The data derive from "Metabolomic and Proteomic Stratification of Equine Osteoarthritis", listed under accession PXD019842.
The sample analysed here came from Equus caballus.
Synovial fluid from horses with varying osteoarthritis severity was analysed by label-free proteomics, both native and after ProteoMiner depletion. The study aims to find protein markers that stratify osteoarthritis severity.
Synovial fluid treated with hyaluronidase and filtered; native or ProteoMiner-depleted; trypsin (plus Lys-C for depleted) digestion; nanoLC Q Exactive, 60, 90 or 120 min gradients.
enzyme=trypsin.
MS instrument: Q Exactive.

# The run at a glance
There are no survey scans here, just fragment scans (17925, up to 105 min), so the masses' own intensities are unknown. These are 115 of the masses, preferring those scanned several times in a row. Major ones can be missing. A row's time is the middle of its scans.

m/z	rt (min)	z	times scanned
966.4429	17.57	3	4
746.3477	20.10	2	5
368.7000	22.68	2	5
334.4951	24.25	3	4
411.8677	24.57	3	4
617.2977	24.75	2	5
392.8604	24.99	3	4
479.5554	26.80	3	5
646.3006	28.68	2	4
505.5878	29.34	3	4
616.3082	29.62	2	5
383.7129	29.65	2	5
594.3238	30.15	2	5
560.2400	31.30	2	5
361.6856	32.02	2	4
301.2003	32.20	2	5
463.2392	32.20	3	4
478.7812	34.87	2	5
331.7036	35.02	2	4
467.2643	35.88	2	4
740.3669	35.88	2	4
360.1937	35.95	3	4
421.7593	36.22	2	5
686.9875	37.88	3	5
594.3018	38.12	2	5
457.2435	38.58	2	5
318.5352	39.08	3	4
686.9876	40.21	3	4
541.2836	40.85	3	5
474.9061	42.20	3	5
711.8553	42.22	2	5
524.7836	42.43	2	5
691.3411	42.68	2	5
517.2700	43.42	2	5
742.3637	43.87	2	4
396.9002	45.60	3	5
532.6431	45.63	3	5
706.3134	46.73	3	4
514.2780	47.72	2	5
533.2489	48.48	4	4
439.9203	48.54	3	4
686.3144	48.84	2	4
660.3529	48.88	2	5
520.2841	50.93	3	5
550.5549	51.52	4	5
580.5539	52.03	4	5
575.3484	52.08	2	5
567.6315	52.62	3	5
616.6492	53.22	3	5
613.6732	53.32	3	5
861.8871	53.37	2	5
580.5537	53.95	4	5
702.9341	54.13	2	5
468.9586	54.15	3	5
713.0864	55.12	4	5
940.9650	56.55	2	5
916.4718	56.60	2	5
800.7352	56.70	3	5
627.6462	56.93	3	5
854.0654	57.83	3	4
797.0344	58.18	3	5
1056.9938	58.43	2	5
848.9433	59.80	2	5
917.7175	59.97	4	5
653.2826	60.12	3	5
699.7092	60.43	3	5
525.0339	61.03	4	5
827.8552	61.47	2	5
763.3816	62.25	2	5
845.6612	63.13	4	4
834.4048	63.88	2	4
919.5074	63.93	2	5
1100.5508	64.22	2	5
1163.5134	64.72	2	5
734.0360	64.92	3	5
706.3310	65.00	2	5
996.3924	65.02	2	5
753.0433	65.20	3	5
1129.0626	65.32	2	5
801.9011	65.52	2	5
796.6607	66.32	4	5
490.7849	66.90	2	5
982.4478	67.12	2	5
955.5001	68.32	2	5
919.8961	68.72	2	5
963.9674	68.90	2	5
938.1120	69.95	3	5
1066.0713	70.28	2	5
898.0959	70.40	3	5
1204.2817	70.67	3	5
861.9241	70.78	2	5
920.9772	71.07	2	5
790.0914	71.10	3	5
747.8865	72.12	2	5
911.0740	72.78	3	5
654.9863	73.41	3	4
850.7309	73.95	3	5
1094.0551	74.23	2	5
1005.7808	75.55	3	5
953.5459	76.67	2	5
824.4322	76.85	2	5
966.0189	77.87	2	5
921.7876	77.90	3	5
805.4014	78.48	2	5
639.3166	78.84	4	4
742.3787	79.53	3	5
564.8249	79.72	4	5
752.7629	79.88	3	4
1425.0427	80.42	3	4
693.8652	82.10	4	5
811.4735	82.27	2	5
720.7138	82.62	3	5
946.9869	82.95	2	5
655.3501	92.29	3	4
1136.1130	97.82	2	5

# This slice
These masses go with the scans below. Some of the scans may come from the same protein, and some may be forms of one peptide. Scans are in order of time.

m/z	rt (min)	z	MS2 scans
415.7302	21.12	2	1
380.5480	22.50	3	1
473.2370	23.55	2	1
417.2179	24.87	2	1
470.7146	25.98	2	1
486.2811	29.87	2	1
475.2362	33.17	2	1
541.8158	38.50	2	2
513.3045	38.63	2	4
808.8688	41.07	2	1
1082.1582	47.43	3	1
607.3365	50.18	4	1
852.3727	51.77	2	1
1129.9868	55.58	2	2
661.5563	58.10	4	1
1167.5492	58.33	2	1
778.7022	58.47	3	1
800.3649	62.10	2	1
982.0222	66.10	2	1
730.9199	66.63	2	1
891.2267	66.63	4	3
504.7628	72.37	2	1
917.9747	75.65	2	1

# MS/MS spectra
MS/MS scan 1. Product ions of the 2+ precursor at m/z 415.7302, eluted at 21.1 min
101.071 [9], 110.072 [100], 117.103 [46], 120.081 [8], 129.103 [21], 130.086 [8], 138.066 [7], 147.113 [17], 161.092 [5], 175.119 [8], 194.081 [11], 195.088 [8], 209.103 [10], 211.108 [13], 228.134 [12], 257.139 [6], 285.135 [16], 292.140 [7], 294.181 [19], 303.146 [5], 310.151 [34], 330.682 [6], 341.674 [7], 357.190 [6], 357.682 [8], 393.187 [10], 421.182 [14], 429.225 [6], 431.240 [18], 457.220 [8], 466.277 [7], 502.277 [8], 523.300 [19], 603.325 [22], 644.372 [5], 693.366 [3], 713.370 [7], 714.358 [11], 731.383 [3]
Matched peaks:
101.071,Q immonium
110.072,H immonium
120.081,F immonium
129.103,y1-H2O
130.086,y1-NH3
147.113,y1
209.103,int AH
211.108,b2-NH3
228.134,b2
257.139,int HF-CO
285.135,int HF
292.140,int TAH-H2O
294.181,y2
310.151,int TAH
357.190,y6-H2O^2
357.682,y6-NH3^2
431.240,y3
457.220,int TAHF
502.277,y4
603.325,y5
713.370,y6-H2O
714.358,y6-NH3
731.383,y6
Top hit: VQTAHFK
Reliability: 0.99

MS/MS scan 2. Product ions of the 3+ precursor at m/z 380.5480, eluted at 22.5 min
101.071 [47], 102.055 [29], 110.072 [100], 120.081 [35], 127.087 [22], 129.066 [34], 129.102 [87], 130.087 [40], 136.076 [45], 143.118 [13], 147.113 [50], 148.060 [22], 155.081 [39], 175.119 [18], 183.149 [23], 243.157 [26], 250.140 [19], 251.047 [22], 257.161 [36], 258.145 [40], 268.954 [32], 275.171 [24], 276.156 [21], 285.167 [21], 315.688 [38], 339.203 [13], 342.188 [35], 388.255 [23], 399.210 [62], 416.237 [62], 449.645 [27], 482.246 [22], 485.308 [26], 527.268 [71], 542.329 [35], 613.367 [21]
Matched peaks:
101.071,Q immonium
129.102,y1-H2O
130.087,y1-NH3
147.113,y1
243.157,y4^2
257.161,y2-H2O
258.145,y2-NH3
275.171,y2
285.167,b2
339.203,int PLQ
342.188,b3
388.255,y3
399.210,b4
485.308,y4
527.268,b5
542.329,y5
613.367,y6
Top hit: RQGGQAGPLQK
Reliability: 0.99

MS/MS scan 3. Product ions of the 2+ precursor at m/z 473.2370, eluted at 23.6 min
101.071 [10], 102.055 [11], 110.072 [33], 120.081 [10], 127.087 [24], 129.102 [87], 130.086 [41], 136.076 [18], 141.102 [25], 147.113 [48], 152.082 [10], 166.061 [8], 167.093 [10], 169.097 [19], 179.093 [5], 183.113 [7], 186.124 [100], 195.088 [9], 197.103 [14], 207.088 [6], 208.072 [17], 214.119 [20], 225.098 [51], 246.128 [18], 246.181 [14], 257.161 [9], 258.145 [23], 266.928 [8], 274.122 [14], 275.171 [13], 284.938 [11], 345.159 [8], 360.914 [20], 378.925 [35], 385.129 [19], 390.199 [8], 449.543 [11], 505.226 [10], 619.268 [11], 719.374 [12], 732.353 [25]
Matched peaks:
101.071,Q immonium
129.102,y1-H2O
130.086,y1-NH3
147.113,y1
186.124,a2
214.119,b2
257.161,y2-H2O
258.145,y2-NH3
275.171,y2
390.199,y3
505.226,y4
619.268,y5
732.353,y6
Top hit: NVLNN[+0.9840]DQK
Reliability: 0.95

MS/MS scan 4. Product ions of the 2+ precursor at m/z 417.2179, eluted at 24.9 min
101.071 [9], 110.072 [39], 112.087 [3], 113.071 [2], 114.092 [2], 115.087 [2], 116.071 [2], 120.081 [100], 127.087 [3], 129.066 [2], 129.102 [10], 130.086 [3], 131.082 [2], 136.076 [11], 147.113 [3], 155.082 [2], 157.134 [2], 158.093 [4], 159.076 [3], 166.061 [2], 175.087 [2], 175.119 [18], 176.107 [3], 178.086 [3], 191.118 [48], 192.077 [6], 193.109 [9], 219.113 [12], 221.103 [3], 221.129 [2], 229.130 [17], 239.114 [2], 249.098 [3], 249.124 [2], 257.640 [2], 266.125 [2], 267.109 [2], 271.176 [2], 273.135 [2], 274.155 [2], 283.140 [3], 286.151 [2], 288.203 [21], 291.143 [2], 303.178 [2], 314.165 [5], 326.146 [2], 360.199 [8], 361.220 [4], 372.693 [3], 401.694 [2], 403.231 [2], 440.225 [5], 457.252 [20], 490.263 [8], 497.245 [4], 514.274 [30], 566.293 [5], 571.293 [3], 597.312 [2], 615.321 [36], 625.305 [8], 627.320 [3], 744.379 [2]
Matched peaks:
101.071,Q immonium
112.087,R-NH3 immonium
120.081,F immonium
127.087,int GP-CO
131.082,int TG-CO
155.082,int GP
158.093,y1-NH3
159.076,int TG
175.119,y1
191.118,a2
219.113,b2
229.130,y4^2
249.124,y5-NH3^2
257.640,y5^2
283.140,int PGQ
286.151,y2-NH3
303.178,y2
360.199,y3
372.693,y7-H2O^2
440.225,y4-NH3
457.252,y4
497.245,y5-NH3
514.274,y5
597.312,y6-H2O
615.321,y6
744.379,y7-H2O
Top hit: AFTGPGQR
Reliability: 0.99

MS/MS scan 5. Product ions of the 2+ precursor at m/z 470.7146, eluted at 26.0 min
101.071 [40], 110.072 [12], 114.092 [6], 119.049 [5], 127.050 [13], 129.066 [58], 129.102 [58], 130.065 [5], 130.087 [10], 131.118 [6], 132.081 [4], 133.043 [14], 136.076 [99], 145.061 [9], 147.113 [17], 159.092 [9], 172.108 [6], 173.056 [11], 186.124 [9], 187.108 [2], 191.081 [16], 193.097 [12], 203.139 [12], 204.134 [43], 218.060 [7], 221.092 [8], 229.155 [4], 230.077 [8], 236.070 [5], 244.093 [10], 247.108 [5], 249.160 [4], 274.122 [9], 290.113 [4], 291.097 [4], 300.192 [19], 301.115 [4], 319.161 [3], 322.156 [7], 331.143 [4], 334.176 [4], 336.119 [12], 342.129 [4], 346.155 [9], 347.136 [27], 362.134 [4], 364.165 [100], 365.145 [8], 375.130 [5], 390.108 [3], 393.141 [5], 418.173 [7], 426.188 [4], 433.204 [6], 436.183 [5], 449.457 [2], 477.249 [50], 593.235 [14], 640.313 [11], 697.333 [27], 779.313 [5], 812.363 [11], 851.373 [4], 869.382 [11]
Matched peaks:
101.071,a2
129.066,b2
129.102,y1-H2O
130.087,y1-NH3
133.043,C(cam) immonium
136.076,Y immonium
145.061,int GD-CO
147.113,y1
173.056,int GD
186.124,y2-H2O
187.108,y2-NH3
193.097,int GY-CO
204.134,y2
218.060,int C[+57.0215]G
221.092,int GY
230.077,int GDG
244.093,b3
274.122,int IC[+57.0215]
301.115,b4
331.143,int IC[+57.0215]G
334.176,int GYI
336.119,int DGY
346.155,y3-H2O
347.136,y3-NH3
364.165,y3
393.141,int GDGY
426.188,y8-H2O^2
477.249,y4
640.313,y5
697.333,y6
812.363,y7
851.373,y8-H2O
869.382,y8
Top hit: AGDGYIC[+57.0215]GK
Reliability: 0.99

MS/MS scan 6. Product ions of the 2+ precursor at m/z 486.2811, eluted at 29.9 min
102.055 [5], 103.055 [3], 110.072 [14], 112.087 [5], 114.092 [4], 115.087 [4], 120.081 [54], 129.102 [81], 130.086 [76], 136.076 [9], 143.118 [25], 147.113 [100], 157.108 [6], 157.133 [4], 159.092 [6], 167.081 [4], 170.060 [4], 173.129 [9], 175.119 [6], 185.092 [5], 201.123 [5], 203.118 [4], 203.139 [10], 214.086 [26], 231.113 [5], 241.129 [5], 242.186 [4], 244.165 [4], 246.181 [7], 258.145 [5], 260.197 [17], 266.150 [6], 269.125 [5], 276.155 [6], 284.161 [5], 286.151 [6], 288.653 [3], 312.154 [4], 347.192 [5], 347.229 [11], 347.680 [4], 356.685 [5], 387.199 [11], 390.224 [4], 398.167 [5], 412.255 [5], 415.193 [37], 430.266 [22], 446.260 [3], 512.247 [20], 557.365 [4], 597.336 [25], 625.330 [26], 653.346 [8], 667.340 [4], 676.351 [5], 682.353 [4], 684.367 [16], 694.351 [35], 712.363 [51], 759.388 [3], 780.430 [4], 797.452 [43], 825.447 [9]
Matched peaks:
102.055,E immonium
112.087,R-NH3 immonium
129.102,y1-H2O
130.086,y1-NH3
147.113,y1
173.129,int LS-CO
201.123,int LS
242.186,y2-H2O
260.197,y2
269.125,b2-NH3
286.151,b2
347.229,y3
347.680,b6-H2O^2
356.685,b6^2
387.199,a3
398.167,b3-NH3
415.193,b3
512.247,b4
557.365,y5
597.336,a5
625.330,b5
684.367,a6
694.351,b6-H2O
712.363,b6
797.452,a7
825.447,b7
Top hit: REEPLSLK
Reliability: 0.99

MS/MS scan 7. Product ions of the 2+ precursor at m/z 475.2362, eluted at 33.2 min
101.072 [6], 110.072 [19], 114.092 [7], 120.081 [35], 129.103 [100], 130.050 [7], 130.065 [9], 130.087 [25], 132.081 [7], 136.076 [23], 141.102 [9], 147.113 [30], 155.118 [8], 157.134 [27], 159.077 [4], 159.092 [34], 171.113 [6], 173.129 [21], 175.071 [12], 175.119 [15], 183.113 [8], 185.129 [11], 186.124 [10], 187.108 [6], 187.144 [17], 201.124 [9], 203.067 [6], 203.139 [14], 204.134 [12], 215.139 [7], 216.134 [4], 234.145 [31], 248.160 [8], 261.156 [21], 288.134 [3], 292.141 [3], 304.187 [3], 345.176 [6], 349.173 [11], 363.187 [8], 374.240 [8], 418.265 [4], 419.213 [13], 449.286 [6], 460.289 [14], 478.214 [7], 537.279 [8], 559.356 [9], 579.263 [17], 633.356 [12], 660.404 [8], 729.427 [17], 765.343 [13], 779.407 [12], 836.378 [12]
Matched peaks:
129.103,y1-H2O
130.087,y1-NH3
147.113,y1
157.134,a2
159.092,W immonium
185.129,b2
216.134,y2-H2O
234.145,y2
349.173,y3
478.214,y4
579.263,y5
765.343,y6
836.378,y7
Top hit: IAWTEDSK
Reliability: 0.99

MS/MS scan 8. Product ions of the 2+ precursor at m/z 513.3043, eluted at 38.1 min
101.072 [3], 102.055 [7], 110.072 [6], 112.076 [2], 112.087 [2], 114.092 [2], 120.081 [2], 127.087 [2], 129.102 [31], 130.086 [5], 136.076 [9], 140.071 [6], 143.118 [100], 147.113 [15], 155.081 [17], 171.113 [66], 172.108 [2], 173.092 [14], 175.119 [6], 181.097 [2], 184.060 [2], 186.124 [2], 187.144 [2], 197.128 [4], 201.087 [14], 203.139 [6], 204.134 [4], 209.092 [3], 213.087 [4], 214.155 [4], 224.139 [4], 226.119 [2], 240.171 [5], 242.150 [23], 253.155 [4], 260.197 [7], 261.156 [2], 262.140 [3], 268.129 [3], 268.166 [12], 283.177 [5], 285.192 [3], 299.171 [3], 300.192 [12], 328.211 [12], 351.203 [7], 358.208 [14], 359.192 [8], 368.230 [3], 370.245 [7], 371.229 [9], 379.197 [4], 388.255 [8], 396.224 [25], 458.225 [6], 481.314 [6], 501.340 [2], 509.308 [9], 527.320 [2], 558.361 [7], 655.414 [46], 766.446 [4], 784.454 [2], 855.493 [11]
Matched peaks:
101.072,Q immonium
102.055,E immonium
127.087,int PG-CO
129.102,y1-H2O
130.086,y1-NH3
143.118,a2
147.113,y1
155.081,int PG
171.113,b2
173.092,int AE-CO
201.087,int AE
214.155,a3
224.139,b3-H2O
242.150,b3
260.197,y2
268.166,int PGI
299.171,int GIQ
328.211,y6^2
370.245,y3-H2O
371.229,y3-NH3
388.255,y3
396.224,int PGIQ
501.340,y4
509.308,int PGIQL
558.361,y5
655.414,y6
766.446,y7-H2O
784.454,y7
855.493,y8
Top hit: AVAEPGIQLK
Reliability: 0.99

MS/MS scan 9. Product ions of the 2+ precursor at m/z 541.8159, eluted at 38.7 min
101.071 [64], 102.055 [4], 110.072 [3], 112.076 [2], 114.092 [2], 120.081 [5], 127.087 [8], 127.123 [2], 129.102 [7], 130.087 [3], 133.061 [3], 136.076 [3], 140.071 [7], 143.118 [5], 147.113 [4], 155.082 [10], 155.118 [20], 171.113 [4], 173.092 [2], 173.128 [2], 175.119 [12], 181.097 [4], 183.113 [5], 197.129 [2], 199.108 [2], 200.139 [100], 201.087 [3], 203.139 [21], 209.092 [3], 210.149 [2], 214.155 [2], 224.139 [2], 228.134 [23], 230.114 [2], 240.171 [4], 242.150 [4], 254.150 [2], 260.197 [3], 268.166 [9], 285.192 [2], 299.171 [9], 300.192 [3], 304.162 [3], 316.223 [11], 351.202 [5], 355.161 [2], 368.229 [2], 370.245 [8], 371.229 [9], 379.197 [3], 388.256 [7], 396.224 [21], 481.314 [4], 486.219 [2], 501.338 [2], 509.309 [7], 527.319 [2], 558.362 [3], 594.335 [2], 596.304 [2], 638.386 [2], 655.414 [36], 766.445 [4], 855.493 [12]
Compared with scan 8, the neutral mass is about 57.02 Da heavier. The peaks in common include that scan's y1, y2, y3, y4, y5, y6 and y8. Moved by the same mass: scan 8's b2 to 228.134, b3 to 299.171.
Matched peaks:
101.071,a1
102.055,E immonium
127.087,int PG-CO
129.102,y1-H2O
130.087,y1-NH3
143.118,int VA-CO
147.113,y1
155.082,int PG
171.113,int VA
173.092,int AE-CO
200.139,a2
201.087,int AE
214.155,int IQ-CO
228.134,b2
242.150,int IQ
260.197,y2
268.166,int PGI
299.171,b3
355.161,int AEPG
370.245,y3-H2O
371.229,y3-NH3
388.256,y3
396.224,int PGIQ
501.338,y4
509.309,int PGIQL
558.362,y5
638.386,y6-NH3
655.414,y6
766.445,y7-H2O
855.493,y8
Top hit: [+57.0215]-AVAEPGIQLK
Reliability: 0.75

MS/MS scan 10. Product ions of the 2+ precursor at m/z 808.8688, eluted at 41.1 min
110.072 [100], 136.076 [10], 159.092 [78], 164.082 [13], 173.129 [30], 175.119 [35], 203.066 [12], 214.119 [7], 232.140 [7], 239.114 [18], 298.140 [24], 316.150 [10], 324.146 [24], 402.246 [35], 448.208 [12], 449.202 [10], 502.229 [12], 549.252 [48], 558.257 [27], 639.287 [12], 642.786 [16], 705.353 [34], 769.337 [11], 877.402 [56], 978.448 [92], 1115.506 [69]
Matched peaks:
110.072,H immonium
159.092,W immonium
175.119,y1
203.066,b2
239.114,int HT
298.140,b3-H2O
316.150,b3
324.146,int WH
402.246,y3
502.229,b4
549.252,y10-H2O^2
558.257,y10^2
639.287,b5
642.786,y11-NH3^2
705.353,y6
877.402,y8
978.448,y9
1115.506,y10
Top hit: N[+0.9840]SLWHTGDTSDQVR
Reliability: 0.98

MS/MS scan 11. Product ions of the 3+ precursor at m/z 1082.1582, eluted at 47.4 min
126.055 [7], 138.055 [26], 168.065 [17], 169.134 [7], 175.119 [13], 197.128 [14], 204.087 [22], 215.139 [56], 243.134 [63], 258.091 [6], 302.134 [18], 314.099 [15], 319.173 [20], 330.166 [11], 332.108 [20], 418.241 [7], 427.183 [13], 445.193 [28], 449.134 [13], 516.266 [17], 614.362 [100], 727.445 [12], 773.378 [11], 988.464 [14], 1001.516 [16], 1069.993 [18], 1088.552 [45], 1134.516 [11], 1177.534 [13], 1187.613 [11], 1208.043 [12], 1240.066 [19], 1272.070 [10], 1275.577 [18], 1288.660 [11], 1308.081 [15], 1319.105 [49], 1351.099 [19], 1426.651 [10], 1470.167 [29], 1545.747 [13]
Matched peaks:
169.134,int PV-CO
175.119,y1
197.128,int PV
215.139,a2
243.134,b2
258.091,int PC[+57.0215]
302.134,int SDV
314.099,int ESD-H2O
319.173,y3
330.166,b3
332.108,int ESD
418.241,y4
427.183,b4-H2O
445.193,b4
614.362,y6
727.445,y7
773.378,y14^2
988.464,y17^2
1001.516,y9
1069.993,y18^2
1088.552,y10
1134.516,y19^2
1187.613,y11
1208.043,y20^2
1240.066,y21-CH4SO^2
1272.070,y21^2
1288.660,y12
1319.105,y23-CH4SO^2
1351.099,y23^2
1545.747,y14
Top hit: LESDVSAQM[+15.9949]EYC[+57.0215]RNPC[+57.0215]TVSC[+57.0215]NIPVVSGR
Reliability: 0.99

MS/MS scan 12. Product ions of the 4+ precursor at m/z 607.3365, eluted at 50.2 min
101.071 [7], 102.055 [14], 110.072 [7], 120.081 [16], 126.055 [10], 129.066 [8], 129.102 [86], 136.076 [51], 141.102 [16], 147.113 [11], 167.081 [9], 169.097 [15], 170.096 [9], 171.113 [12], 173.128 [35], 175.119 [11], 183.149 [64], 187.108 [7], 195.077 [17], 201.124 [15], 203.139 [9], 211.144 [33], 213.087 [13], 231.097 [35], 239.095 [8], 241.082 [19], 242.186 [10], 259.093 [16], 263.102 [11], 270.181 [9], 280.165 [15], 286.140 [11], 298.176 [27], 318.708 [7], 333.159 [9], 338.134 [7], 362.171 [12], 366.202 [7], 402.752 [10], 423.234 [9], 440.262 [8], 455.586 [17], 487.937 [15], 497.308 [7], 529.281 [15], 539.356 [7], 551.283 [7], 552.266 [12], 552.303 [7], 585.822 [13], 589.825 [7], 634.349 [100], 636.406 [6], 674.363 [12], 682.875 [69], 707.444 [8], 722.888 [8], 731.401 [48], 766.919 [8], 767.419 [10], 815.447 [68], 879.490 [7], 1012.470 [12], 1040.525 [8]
Matched peaks:
102.055,a1
136.076,Y immonium
169.097,y2-H2O
173.128,int LS-CO
183.149,int PL-CO
187.108,y2
201.124,int LS
211.144,int PL
231.097,a2
241.082,b2-H2O
242.186,int LK
259.093,b2
280.165,int PLS-H2O
298.176,int PLS
338.134,b3-H2O
423.234,y12^3
440.262,y4
455.586,y13^3
487.937,y14^3
529.281,y10^2
539.356,int PLSLK
585.822,y11^2
634.349,y12^2
636.406,int PLSLKP
674.363,y13-NH3^2
682.875,y13^2
722.888,y14-NH3^2
731.401,y14^2
766.919,y15^2
767.419,y15^2 iso1
815.447,y16^2
879.490,y17^2
1040.525,y10-NH3
Top hit: EEPLSLKPAPPPISGPGYRPRPA
Reliability: 0.99

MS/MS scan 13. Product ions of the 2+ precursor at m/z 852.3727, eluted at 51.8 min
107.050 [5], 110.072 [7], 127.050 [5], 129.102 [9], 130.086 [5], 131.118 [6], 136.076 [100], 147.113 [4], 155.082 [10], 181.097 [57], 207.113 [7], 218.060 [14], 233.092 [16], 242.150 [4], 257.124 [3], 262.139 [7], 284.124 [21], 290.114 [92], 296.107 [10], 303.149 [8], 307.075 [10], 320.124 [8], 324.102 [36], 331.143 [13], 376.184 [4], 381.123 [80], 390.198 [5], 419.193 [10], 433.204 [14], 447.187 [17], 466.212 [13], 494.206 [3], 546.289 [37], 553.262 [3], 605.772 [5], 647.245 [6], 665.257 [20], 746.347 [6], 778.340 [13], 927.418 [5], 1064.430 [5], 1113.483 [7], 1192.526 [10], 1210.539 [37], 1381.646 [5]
Matched peaks:
129.102,y1-H2O
130.086,y1-NH3
136.076,Y immonium
147.113,y1
155.082,int PG
218.060,int C[+57.0215]G
262.139,y2
284.124,int PGE
296.107,a2
324.102,b2
331.143,int C[+57.0215]GL
376.184,y3
381.123,b3
433.204,y4
447.187,int PGEY
466.212,a4
494.206,b4
546.289,y5
605.772,y10^2
665.257,int PGEYW[+31.9898]
746.347,y6-H2O
778.340,int PGEYW[+31.9898]L
927.418,y7
1113.483,y9
1192.526,y10-H2O
1210.539,y10
Top hit: YC[+57.0215]GLPGEYW[+31.9898]LGNDK
Reliability: 0.90

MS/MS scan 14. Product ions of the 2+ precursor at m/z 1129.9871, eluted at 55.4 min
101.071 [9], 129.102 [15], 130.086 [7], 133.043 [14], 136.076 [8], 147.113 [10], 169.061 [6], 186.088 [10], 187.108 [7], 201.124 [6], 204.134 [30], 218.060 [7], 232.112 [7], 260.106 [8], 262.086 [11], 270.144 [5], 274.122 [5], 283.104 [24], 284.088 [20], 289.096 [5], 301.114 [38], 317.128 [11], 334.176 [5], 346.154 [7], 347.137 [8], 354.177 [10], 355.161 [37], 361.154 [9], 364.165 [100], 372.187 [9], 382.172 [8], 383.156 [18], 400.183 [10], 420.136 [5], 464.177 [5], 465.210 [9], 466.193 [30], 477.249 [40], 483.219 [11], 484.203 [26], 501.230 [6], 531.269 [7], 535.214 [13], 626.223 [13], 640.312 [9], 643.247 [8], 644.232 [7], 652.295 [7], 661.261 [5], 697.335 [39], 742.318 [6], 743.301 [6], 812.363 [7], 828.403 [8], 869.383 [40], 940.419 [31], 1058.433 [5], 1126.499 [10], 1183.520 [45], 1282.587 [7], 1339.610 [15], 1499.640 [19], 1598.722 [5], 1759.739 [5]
Compared with scan 5, the neutral mass is about 1318.54 Da heavier. Shared peaks include that scan's y1, y2, y3, y4, y5, y6, y7 and y8.
Matched peaks:
101.071,a1
129.102,y1-H2O
130.086,y1-NH3
133.043,C(cam) immonium
136.076,Y immonium
147.113,y1
169.061,b2-NH3
186.088,b2
187.108,y2-NH3
201.124,int VT
204.134,y2
218.060,int C[+57.0215]G
232.112,int C[+57.0215]V-CO
260.106,int C[+57.0215]V
262.086,int TC[+57.0215]
274.122,int IC[+57.0215]
283.104,b3-H2O
284.088,b3-NH3
301.114,b3
317.128,int VC[+57.0215]G
334.176,int GYI
346.154,y3-H2O
347.137,y3-NH3
361.154,int VTC[+57.0215]
364.165,y3
372.187,a4
382.172,b4-H2O
383.156,b4-NH3
400.183,b4
420.136,int C[+57.0215]VC[+57.0215]
477.249,y4
483.219,b5-H2O
484.203,b5-NH3
501.230,b5
640.312,y5
643.247,b6-H2O
644.232,b6-NH3
661.261,b6
697.335,y6
742.318,b7-H2O
743.301,b7-NH3
812.363,y7
869.383,y8
940.419,y9
1058.433,b10-H2O
1126.499,y10
1183.520,y11
1282.587,y12
1339.610,y13
1499.640,y14
1598.722,y15
Top hit: QGDVTC[+57.0215]VC[+57.0215]GVGWAGDGYIC[+57.0215]GK
Reliability: 0.99

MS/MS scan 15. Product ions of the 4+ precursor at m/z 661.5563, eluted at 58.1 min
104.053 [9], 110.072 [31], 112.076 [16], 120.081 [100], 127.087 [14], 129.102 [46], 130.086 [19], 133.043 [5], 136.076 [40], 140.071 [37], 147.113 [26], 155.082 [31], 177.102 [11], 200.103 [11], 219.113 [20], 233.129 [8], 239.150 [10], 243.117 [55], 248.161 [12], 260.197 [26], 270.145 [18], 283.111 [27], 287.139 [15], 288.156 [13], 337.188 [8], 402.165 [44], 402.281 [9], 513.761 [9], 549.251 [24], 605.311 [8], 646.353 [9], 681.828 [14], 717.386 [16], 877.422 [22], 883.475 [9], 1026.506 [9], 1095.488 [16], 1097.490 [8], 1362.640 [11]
Matched peaks:
104.053,M immonium
110.072,H immonium
120.081,F immonium
127.087,int PG-CO
129.102,y1-H2O
130.086,y1-NH3
133.043,C(cam) immonium
136.076,Y immonium
147.113,y1
155.082,int PG
219.113,int AF
283.111,a2
402.281,y3
646.353,y5
681.828,y12^2
717.386,y6
877.422,y7
1095.488,y9
1362.640,y12
Top hit: M[+15.9949]YSVN[+0.9840]GHAFGSLPGLSMC[+57.0215]AEDRVK
Reliability: 0.90

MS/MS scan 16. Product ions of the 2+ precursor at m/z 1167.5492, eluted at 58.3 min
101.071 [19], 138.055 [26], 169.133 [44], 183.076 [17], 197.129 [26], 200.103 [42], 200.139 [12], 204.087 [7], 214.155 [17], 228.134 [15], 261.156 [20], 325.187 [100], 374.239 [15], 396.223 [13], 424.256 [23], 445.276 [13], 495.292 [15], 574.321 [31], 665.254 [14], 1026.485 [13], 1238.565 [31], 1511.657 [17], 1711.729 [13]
Matched peaks:
101.071,Q immonium
169.133,int PV-CO
183.076,b2-NH3
197.129,int PV
200.103,b2
200.139,int VQ-CO
228.134,int VQ
261.156,y3
325.187,int QPV
374.239,y4
396.223,b4
424.256,int PVQV
445.276,y5
495.292,int PVQVA
574.321,y6
665.254,int PDSFW[+31.9898]
1026.485,y9
1238.565,y11
1511.657,y14
1711.729,y16
Top hit: AQPVQVAEGSEPDSFW[+31.9898]EALGGK
Reliability: 0.40

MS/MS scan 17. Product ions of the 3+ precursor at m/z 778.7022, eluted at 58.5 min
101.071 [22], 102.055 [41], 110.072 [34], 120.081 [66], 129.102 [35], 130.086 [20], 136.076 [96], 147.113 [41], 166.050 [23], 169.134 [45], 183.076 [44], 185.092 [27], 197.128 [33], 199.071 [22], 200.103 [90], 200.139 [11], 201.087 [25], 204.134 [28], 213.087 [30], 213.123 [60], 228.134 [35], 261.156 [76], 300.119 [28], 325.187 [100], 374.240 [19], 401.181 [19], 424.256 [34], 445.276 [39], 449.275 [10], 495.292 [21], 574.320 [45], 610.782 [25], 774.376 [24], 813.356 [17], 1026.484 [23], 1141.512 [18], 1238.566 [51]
Matched peaks:
101.071,Q immonium
102.055,E immonium
120.081,F immonium
129.102,y1-H2O
130.086,y1-NH3
147.113,y1
169.134,int PV-CO
183.076,b2-NH3
185.092,int PD-CO
197.128,int PV
200.103,b2
200.139,int VQ-CO
201.087,int AE
204.134,y2
213.087,int PD
228.134,int VQ
261.156,y3
300.119,int PDS
325.187,int QPV
374.240,y4
424.256,int PVQV
445.276,y5
495.292,int PVQVA
574.320,y6
610.782,y11-H2O^2
774.376,y7-H2O
1026.484,y9
1141.512,y10
1238.566,y11
Top hit: AQPVQVAEGSEPDSFW[+31.9898]EALGGK
Reliability: 0.40

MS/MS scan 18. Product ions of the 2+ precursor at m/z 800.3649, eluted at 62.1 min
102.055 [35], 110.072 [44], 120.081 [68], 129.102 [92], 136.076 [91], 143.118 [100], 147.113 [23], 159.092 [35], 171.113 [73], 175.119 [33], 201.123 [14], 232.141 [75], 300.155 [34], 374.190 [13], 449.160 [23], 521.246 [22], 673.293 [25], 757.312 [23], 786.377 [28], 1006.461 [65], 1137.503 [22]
Matched peaks:
102.055,E immonium
136.076,Y immonium
143.118,a2
171.113,b2
175.119,y1
232.141,y2
300.155,b3
673.293,y5
786.377,y6
1006.461,y8
1137.503,y9
Top hit: GLEYMGYIYYDGR
Reliability: 0.99

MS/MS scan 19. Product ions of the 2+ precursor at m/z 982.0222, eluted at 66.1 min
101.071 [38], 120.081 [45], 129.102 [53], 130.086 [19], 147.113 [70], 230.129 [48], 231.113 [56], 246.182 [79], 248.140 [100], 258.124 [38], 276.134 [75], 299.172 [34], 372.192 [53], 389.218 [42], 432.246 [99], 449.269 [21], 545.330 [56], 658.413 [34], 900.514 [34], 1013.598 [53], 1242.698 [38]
Matched peaks:
101.071,a1
120.081,F immonium
129.102,y1-H2O
130.086,y1-NH3
147.113,y1
246.182,y2
248.140,a2
258.124,b2-H2O
276.134,b2
299.172,int LGQ
372.192,b3-NH3
389.218,b3
432.246,y4
545.330,y5
658.413,y6
900.514,y8
1013.598,y9
1242.698,y11
Top hit: QFLGQM[+15.9949]TQLNQLLGEVK
Reliability: 0.99

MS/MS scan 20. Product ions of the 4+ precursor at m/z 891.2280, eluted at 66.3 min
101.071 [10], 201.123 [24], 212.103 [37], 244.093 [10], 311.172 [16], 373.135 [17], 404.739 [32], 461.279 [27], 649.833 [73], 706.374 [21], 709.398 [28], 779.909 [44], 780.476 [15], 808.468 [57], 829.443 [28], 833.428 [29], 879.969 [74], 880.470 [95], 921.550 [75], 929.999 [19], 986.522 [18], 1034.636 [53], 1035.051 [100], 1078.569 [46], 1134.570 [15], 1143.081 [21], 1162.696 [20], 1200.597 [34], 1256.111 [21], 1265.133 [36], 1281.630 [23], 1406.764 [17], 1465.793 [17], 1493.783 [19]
Matched peaks:
101.071,Q immonium
201.123,a2
212.103,int PN
244.093,int QD
311.172,int PNV
373.135,int QDE
404.739,b7^2
461.279,b8^2
649.833,y12^2
706.374,y13^2
709.398,b6
779.909,y14^2
780.476,a7
808.468,b7
829.443,y15^2
833.428,y8
879.969,y16^2
880.470,y16^2 iso1
921.550,b8
986.522,y18^2
1034.636,b9
1035.051,y19^2
1078.569,y20^2
1134.570,y21-NH3^2
1143.081,y21^2
1162.696,b10
1200.597,y22^2
1256.111,y23-NH3^2
1281.630,y12-NH3
1406.764,b12
1465.793,a13
1493.783,b13
Top hit: VEVRPQVLIQDESPNVTVFIPPRDAFTGPGQR
Reliability: 0.90

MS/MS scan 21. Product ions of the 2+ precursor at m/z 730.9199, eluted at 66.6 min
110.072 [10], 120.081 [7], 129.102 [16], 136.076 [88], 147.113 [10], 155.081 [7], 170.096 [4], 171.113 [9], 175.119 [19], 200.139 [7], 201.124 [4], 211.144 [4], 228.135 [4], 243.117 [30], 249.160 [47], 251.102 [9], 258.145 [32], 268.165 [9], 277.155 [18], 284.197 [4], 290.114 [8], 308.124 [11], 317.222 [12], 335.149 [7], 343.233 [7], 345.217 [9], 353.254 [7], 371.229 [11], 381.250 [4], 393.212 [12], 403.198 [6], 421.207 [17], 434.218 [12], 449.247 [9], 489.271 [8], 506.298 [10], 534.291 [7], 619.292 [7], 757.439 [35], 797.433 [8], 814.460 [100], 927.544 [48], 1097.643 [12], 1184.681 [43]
Matched peaks:
136.076,Y immonium
155.081,int GP
171.113,int GL
175.119,y1
211.144,int PL
249.160,a2
251.102,int YS
258.145,int SGL
268.165,int IGP
277.155,b2
284.197,int GLI
290.114,int YSG-H2O
308.124,int YSG
335.149,y2
371.229,int SGLI
381.250,int LIGP
393.212,a4
403.198,b4-H2O
421.207,b4
434.218,y3
506.298,a5
534.291,b5
757.439,y6
797.433,y7-NH3
814.460,y7
927.544,y8
1097.643,y10
1184.681,y11
Top hit: LYSGLIGPLIVC[+57.0215]R
Reliability: 0.99

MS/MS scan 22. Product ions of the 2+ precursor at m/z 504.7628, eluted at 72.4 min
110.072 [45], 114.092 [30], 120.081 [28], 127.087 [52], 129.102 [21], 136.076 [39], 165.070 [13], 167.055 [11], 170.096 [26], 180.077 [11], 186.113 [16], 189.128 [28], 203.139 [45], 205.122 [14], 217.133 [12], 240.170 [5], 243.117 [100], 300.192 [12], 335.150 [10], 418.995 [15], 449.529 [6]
Matched peaks: -
Top hit: no confident match

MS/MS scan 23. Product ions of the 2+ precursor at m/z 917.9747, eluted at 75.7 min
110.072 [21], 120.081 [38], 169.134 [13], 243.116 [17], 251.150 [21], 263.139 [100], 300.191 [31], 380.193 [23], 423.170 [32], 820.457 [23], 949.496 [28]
Matched peaks:
110.072,H immonium
120.081,F immonium
251.150,b2
263.139,y2
380.193,b3
423.170,y3
820.457,b7
949.496,b8
Top hit: IHEVLDLEPLGPVC[+57.0215]PF
Reliability: 0.90

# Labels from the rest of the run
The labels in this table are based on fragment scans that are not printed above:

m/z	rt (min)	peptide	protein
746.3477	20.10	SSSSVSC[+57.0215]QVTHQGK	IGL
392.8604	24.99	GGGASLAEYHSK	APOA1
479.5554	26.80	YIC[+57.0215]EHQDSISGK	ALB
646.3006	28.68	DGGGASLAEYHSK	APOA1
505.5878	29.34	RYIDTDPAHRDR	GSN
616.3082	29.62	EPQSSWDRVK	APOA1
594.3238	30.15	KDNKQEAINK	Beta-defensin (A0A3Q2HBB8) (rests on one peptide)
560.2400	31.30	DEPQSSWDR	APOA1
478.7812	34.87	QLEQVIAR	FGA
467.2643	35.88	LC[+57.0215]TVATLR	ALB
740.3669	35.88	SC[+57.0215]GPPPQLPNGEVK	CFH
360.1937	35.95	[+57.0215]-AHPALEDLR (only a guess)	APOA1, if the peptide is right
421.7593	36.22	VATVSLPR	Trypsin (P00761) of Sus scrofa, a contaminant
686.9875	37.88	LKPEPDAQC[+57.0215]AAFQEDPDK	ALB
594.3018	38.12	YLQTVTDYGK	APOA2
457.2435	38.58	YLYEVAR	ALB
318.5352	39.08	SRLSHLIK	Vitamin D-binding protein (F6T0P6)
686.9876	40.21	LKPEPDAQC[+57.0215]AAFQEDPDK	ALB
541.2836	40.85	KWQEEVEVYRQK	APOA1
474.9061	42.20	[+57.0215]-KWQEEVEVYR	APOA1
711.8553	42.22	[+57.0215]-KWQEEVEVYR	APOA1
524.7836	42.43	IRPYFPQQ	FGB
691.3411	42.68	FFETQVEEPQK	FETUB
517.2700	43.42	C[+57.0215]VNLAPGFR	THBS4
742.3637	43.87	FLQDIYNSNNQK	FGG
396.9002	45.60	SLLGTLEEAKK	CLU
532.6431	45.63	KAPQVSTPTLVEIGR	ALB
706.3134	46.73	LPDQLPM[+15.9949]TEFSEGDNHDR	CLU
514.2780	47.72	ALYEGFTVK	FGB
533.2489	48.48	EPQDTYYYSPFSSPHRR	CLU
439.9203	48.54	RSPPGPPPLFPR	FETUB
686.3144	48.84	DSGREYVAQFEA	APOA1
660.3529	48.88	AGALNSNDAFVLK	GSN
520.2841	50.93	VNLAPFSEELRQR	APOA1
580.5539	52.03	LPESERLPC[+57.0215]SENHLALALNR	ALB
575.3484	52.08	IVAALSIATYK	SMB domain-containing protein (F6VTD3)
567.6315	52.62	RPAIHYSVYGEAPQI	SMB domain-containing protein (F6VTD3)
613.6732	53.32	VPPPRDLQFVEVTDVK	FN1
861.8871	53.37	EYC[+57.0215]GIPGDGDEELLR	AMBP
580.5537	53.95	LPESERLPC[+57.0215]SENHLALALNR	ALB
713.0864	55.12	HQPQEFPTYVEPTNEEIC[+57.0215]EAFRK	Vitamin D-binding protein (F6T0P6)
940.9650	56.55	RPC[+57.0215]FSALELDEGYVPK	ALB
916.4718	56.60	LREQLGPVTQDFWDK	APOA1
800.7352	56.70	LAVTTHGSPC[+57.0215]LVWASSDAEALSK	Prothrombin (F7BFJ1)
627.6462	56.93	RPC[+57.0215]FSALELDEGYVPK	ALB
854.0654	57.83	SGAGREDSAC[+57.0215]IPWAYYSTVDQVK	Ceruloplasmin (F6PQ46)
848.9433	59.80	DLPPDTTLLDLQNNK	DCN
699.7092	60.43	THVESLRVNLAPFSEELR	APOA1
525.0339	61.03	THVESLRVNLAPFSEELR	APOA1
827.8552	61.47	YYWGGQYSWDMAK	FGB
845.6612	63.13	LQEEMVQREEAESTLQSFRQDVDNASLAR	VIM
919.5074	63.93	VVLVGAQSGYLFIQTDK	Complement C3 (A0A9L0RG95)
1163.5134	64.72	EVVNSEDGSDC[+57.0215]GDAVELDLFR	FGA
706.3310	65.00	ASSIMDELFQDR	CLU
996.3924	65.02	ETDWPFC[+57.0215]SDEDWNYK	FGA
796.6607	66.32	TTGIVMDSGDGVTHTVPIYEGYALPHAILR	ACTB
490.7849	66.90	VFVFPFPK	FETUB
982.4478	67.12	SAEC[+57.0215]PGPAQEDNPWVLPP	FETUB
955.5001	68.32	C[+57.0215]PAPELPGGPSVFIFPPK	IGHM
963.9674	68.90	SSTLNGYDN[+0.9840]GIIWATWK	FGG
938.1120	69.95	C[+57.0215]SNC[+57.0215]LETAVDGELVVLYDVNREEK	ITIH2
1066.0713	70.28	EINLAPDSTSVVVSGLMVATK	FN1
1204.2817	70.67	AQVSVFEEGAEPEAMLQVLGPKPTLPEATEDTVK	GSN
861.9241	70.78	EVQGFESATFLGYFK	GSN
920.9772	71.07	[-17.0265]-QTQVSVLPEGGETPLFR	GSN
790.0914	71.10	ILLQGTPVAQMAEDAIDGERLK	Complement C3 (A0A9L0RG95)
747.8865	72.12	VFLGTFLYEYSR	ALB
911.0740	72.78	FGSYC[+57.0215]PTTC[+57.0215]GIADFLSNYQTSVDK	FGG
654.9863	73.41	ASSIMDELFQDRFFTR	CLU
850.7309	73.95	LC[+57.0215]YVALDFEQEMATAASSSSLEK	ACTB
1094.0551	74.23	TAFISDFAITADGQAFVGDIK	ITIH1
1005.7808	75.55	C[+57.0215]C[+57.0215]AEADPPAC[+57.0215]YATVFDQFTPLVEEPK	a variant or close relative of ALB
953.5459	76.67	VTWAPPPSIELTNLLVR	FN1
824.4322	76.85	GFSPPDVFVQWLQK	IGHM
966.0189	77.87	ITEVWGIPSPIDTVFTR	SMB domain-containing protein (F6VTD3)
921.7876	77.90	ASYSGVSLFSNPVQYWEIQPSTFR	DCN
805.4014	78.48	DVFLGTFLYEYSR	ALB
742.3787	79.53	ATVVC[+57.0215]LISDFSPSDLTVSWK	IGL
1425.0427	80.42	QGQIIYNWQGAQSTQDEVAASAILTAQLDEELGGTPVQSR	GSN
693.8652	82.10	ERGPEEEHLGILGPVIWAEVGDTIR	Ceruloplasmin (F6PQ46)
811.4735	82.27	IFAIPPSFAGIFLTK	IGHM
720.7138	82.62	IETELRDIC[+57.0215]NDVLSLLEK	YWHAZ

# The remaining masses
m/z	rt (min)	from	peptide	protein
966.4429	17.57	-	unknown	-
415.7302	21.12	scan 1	VQTAHFK	C8A
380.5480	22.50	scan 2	RQGGQAGPLQK	IQGAP1
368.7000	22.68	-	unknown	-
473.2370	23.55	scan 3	NVLNN[+0.9840]DQK	THBS4
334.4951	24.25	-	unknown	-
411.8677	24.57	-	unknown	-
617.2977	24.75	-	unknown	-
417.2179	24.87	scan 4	AFTGPGQR	IGHM
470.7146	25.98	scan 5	AGDGYIC[+57.0215]GK	THBS4
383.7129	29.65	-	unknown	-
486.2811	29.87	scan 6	REEPLSLK	FGB
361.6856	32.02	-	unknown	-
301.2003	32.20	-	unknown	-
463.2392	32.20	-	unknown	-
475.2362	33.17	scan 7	IAWTEDSK	WDR1
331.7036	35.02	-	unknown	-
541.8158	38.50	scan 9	[+57.0215]-AVAEPGIQLK (uncertain)	THBS4, if the peptide is right
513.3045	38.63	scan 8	AVAEPGIQLK	THBS4
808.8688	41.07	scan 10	N[+0.9840]SLWHTGDTSDQVR	THBS4
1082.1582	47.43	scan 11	LESDVSAQM[+15.9949]EYC[+57.0215]RNPC[+57.0215]TVSC[+57.0215]NIPVVSGR	FGB
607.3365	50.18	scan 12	EEPLSLKPAPPPISGPGYRPRPA	FGB
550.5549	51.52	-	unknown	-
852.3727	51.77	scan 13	YC[+57.0215]GLPGEYW[+31.9898]LGNDK	FGB
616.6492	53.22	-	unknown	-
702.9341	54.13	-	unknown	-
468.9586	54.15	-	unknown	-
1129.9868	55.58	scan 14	QGDVTC[+57.0215]VC[+57.0215]GVGWAGDGYIC[+57.0215]GK	THBS4
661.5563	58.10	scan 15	M[+15.9949]YSVN[+0.9840]GHAFGSLPGLSMC[+57.0215]AEDRVK	Ceruloplasmin (F6PQ46)
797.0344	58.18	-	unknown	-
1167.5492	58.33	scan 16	AQPVQVAEGSEPDSFW[+31.9898]EALGGK (only a guess)	GSN, if the peptide is right
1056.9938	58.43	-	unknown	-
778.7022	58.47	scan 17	AQPVQVAEGSEPDSFW[+31.9898]EALGGK (only a guess)	GSN, if the peptide is right
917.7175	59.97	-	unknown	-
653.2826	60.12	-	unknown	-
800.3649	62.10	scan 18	GLEYMGYIYYDGR	Ig-like domain-containing protein (A0A5F5PHD0)
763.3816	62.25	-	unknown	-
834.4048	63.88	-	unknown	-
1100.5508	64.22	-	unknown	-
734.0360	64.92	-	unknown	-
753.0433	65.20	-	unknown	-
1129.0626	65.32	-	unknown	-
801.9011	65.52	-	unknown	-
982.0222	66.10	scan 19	QFLGQM[+15.9949]TQLNQLLGEVK	THBS4
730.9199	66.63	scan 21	LYSGLIGPLIVC[+57.0215]R	Ceruloplasmin (F6PQ46)
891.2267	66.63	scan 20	VEVRPQVLIQDESPNVTVFIPPRDAFTGPGQR	IGHM
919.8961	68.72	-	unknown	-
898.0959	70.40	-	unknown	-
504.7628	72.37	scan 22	unknown	-
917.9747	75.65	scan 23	IHEVLDLEPLGPVC[+57.0215]PF	DCN
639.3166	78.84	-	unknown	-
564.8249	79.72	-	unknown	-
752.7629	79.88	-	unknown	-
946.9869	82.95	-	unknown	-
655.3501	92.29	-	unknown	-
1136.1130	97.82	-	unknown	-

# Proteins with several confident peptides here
- Scans 3, 5, 8, 10, 14 and 19: 6 peptides of Thrombospondin-4 (THBS4, F7E0P3). These scans cover residues 222-238, 443-463, 548-555, 828-837 and 851-864 of its 961 residues. Scan 9 may belong here too.
- Scans 4 and 20: 2 peptides of Ig mu chain C region (IGHM, A0A3Q2H908). These scans cover residues 224-255 of its 601 residues.
- Scans 6, 11, 12 and 13: 4 peptides of Fibrinogen beta chain (FGB, F6PH38). These scans cover residues 57-80, 216-243 and 319-332 of its 495 residues.
- Scans 15 and 21: 2 peptides of Ceruloplasmin (CP, F6PQ46). These scans cover residues 258-281 and 887-899 of its 1066 residues.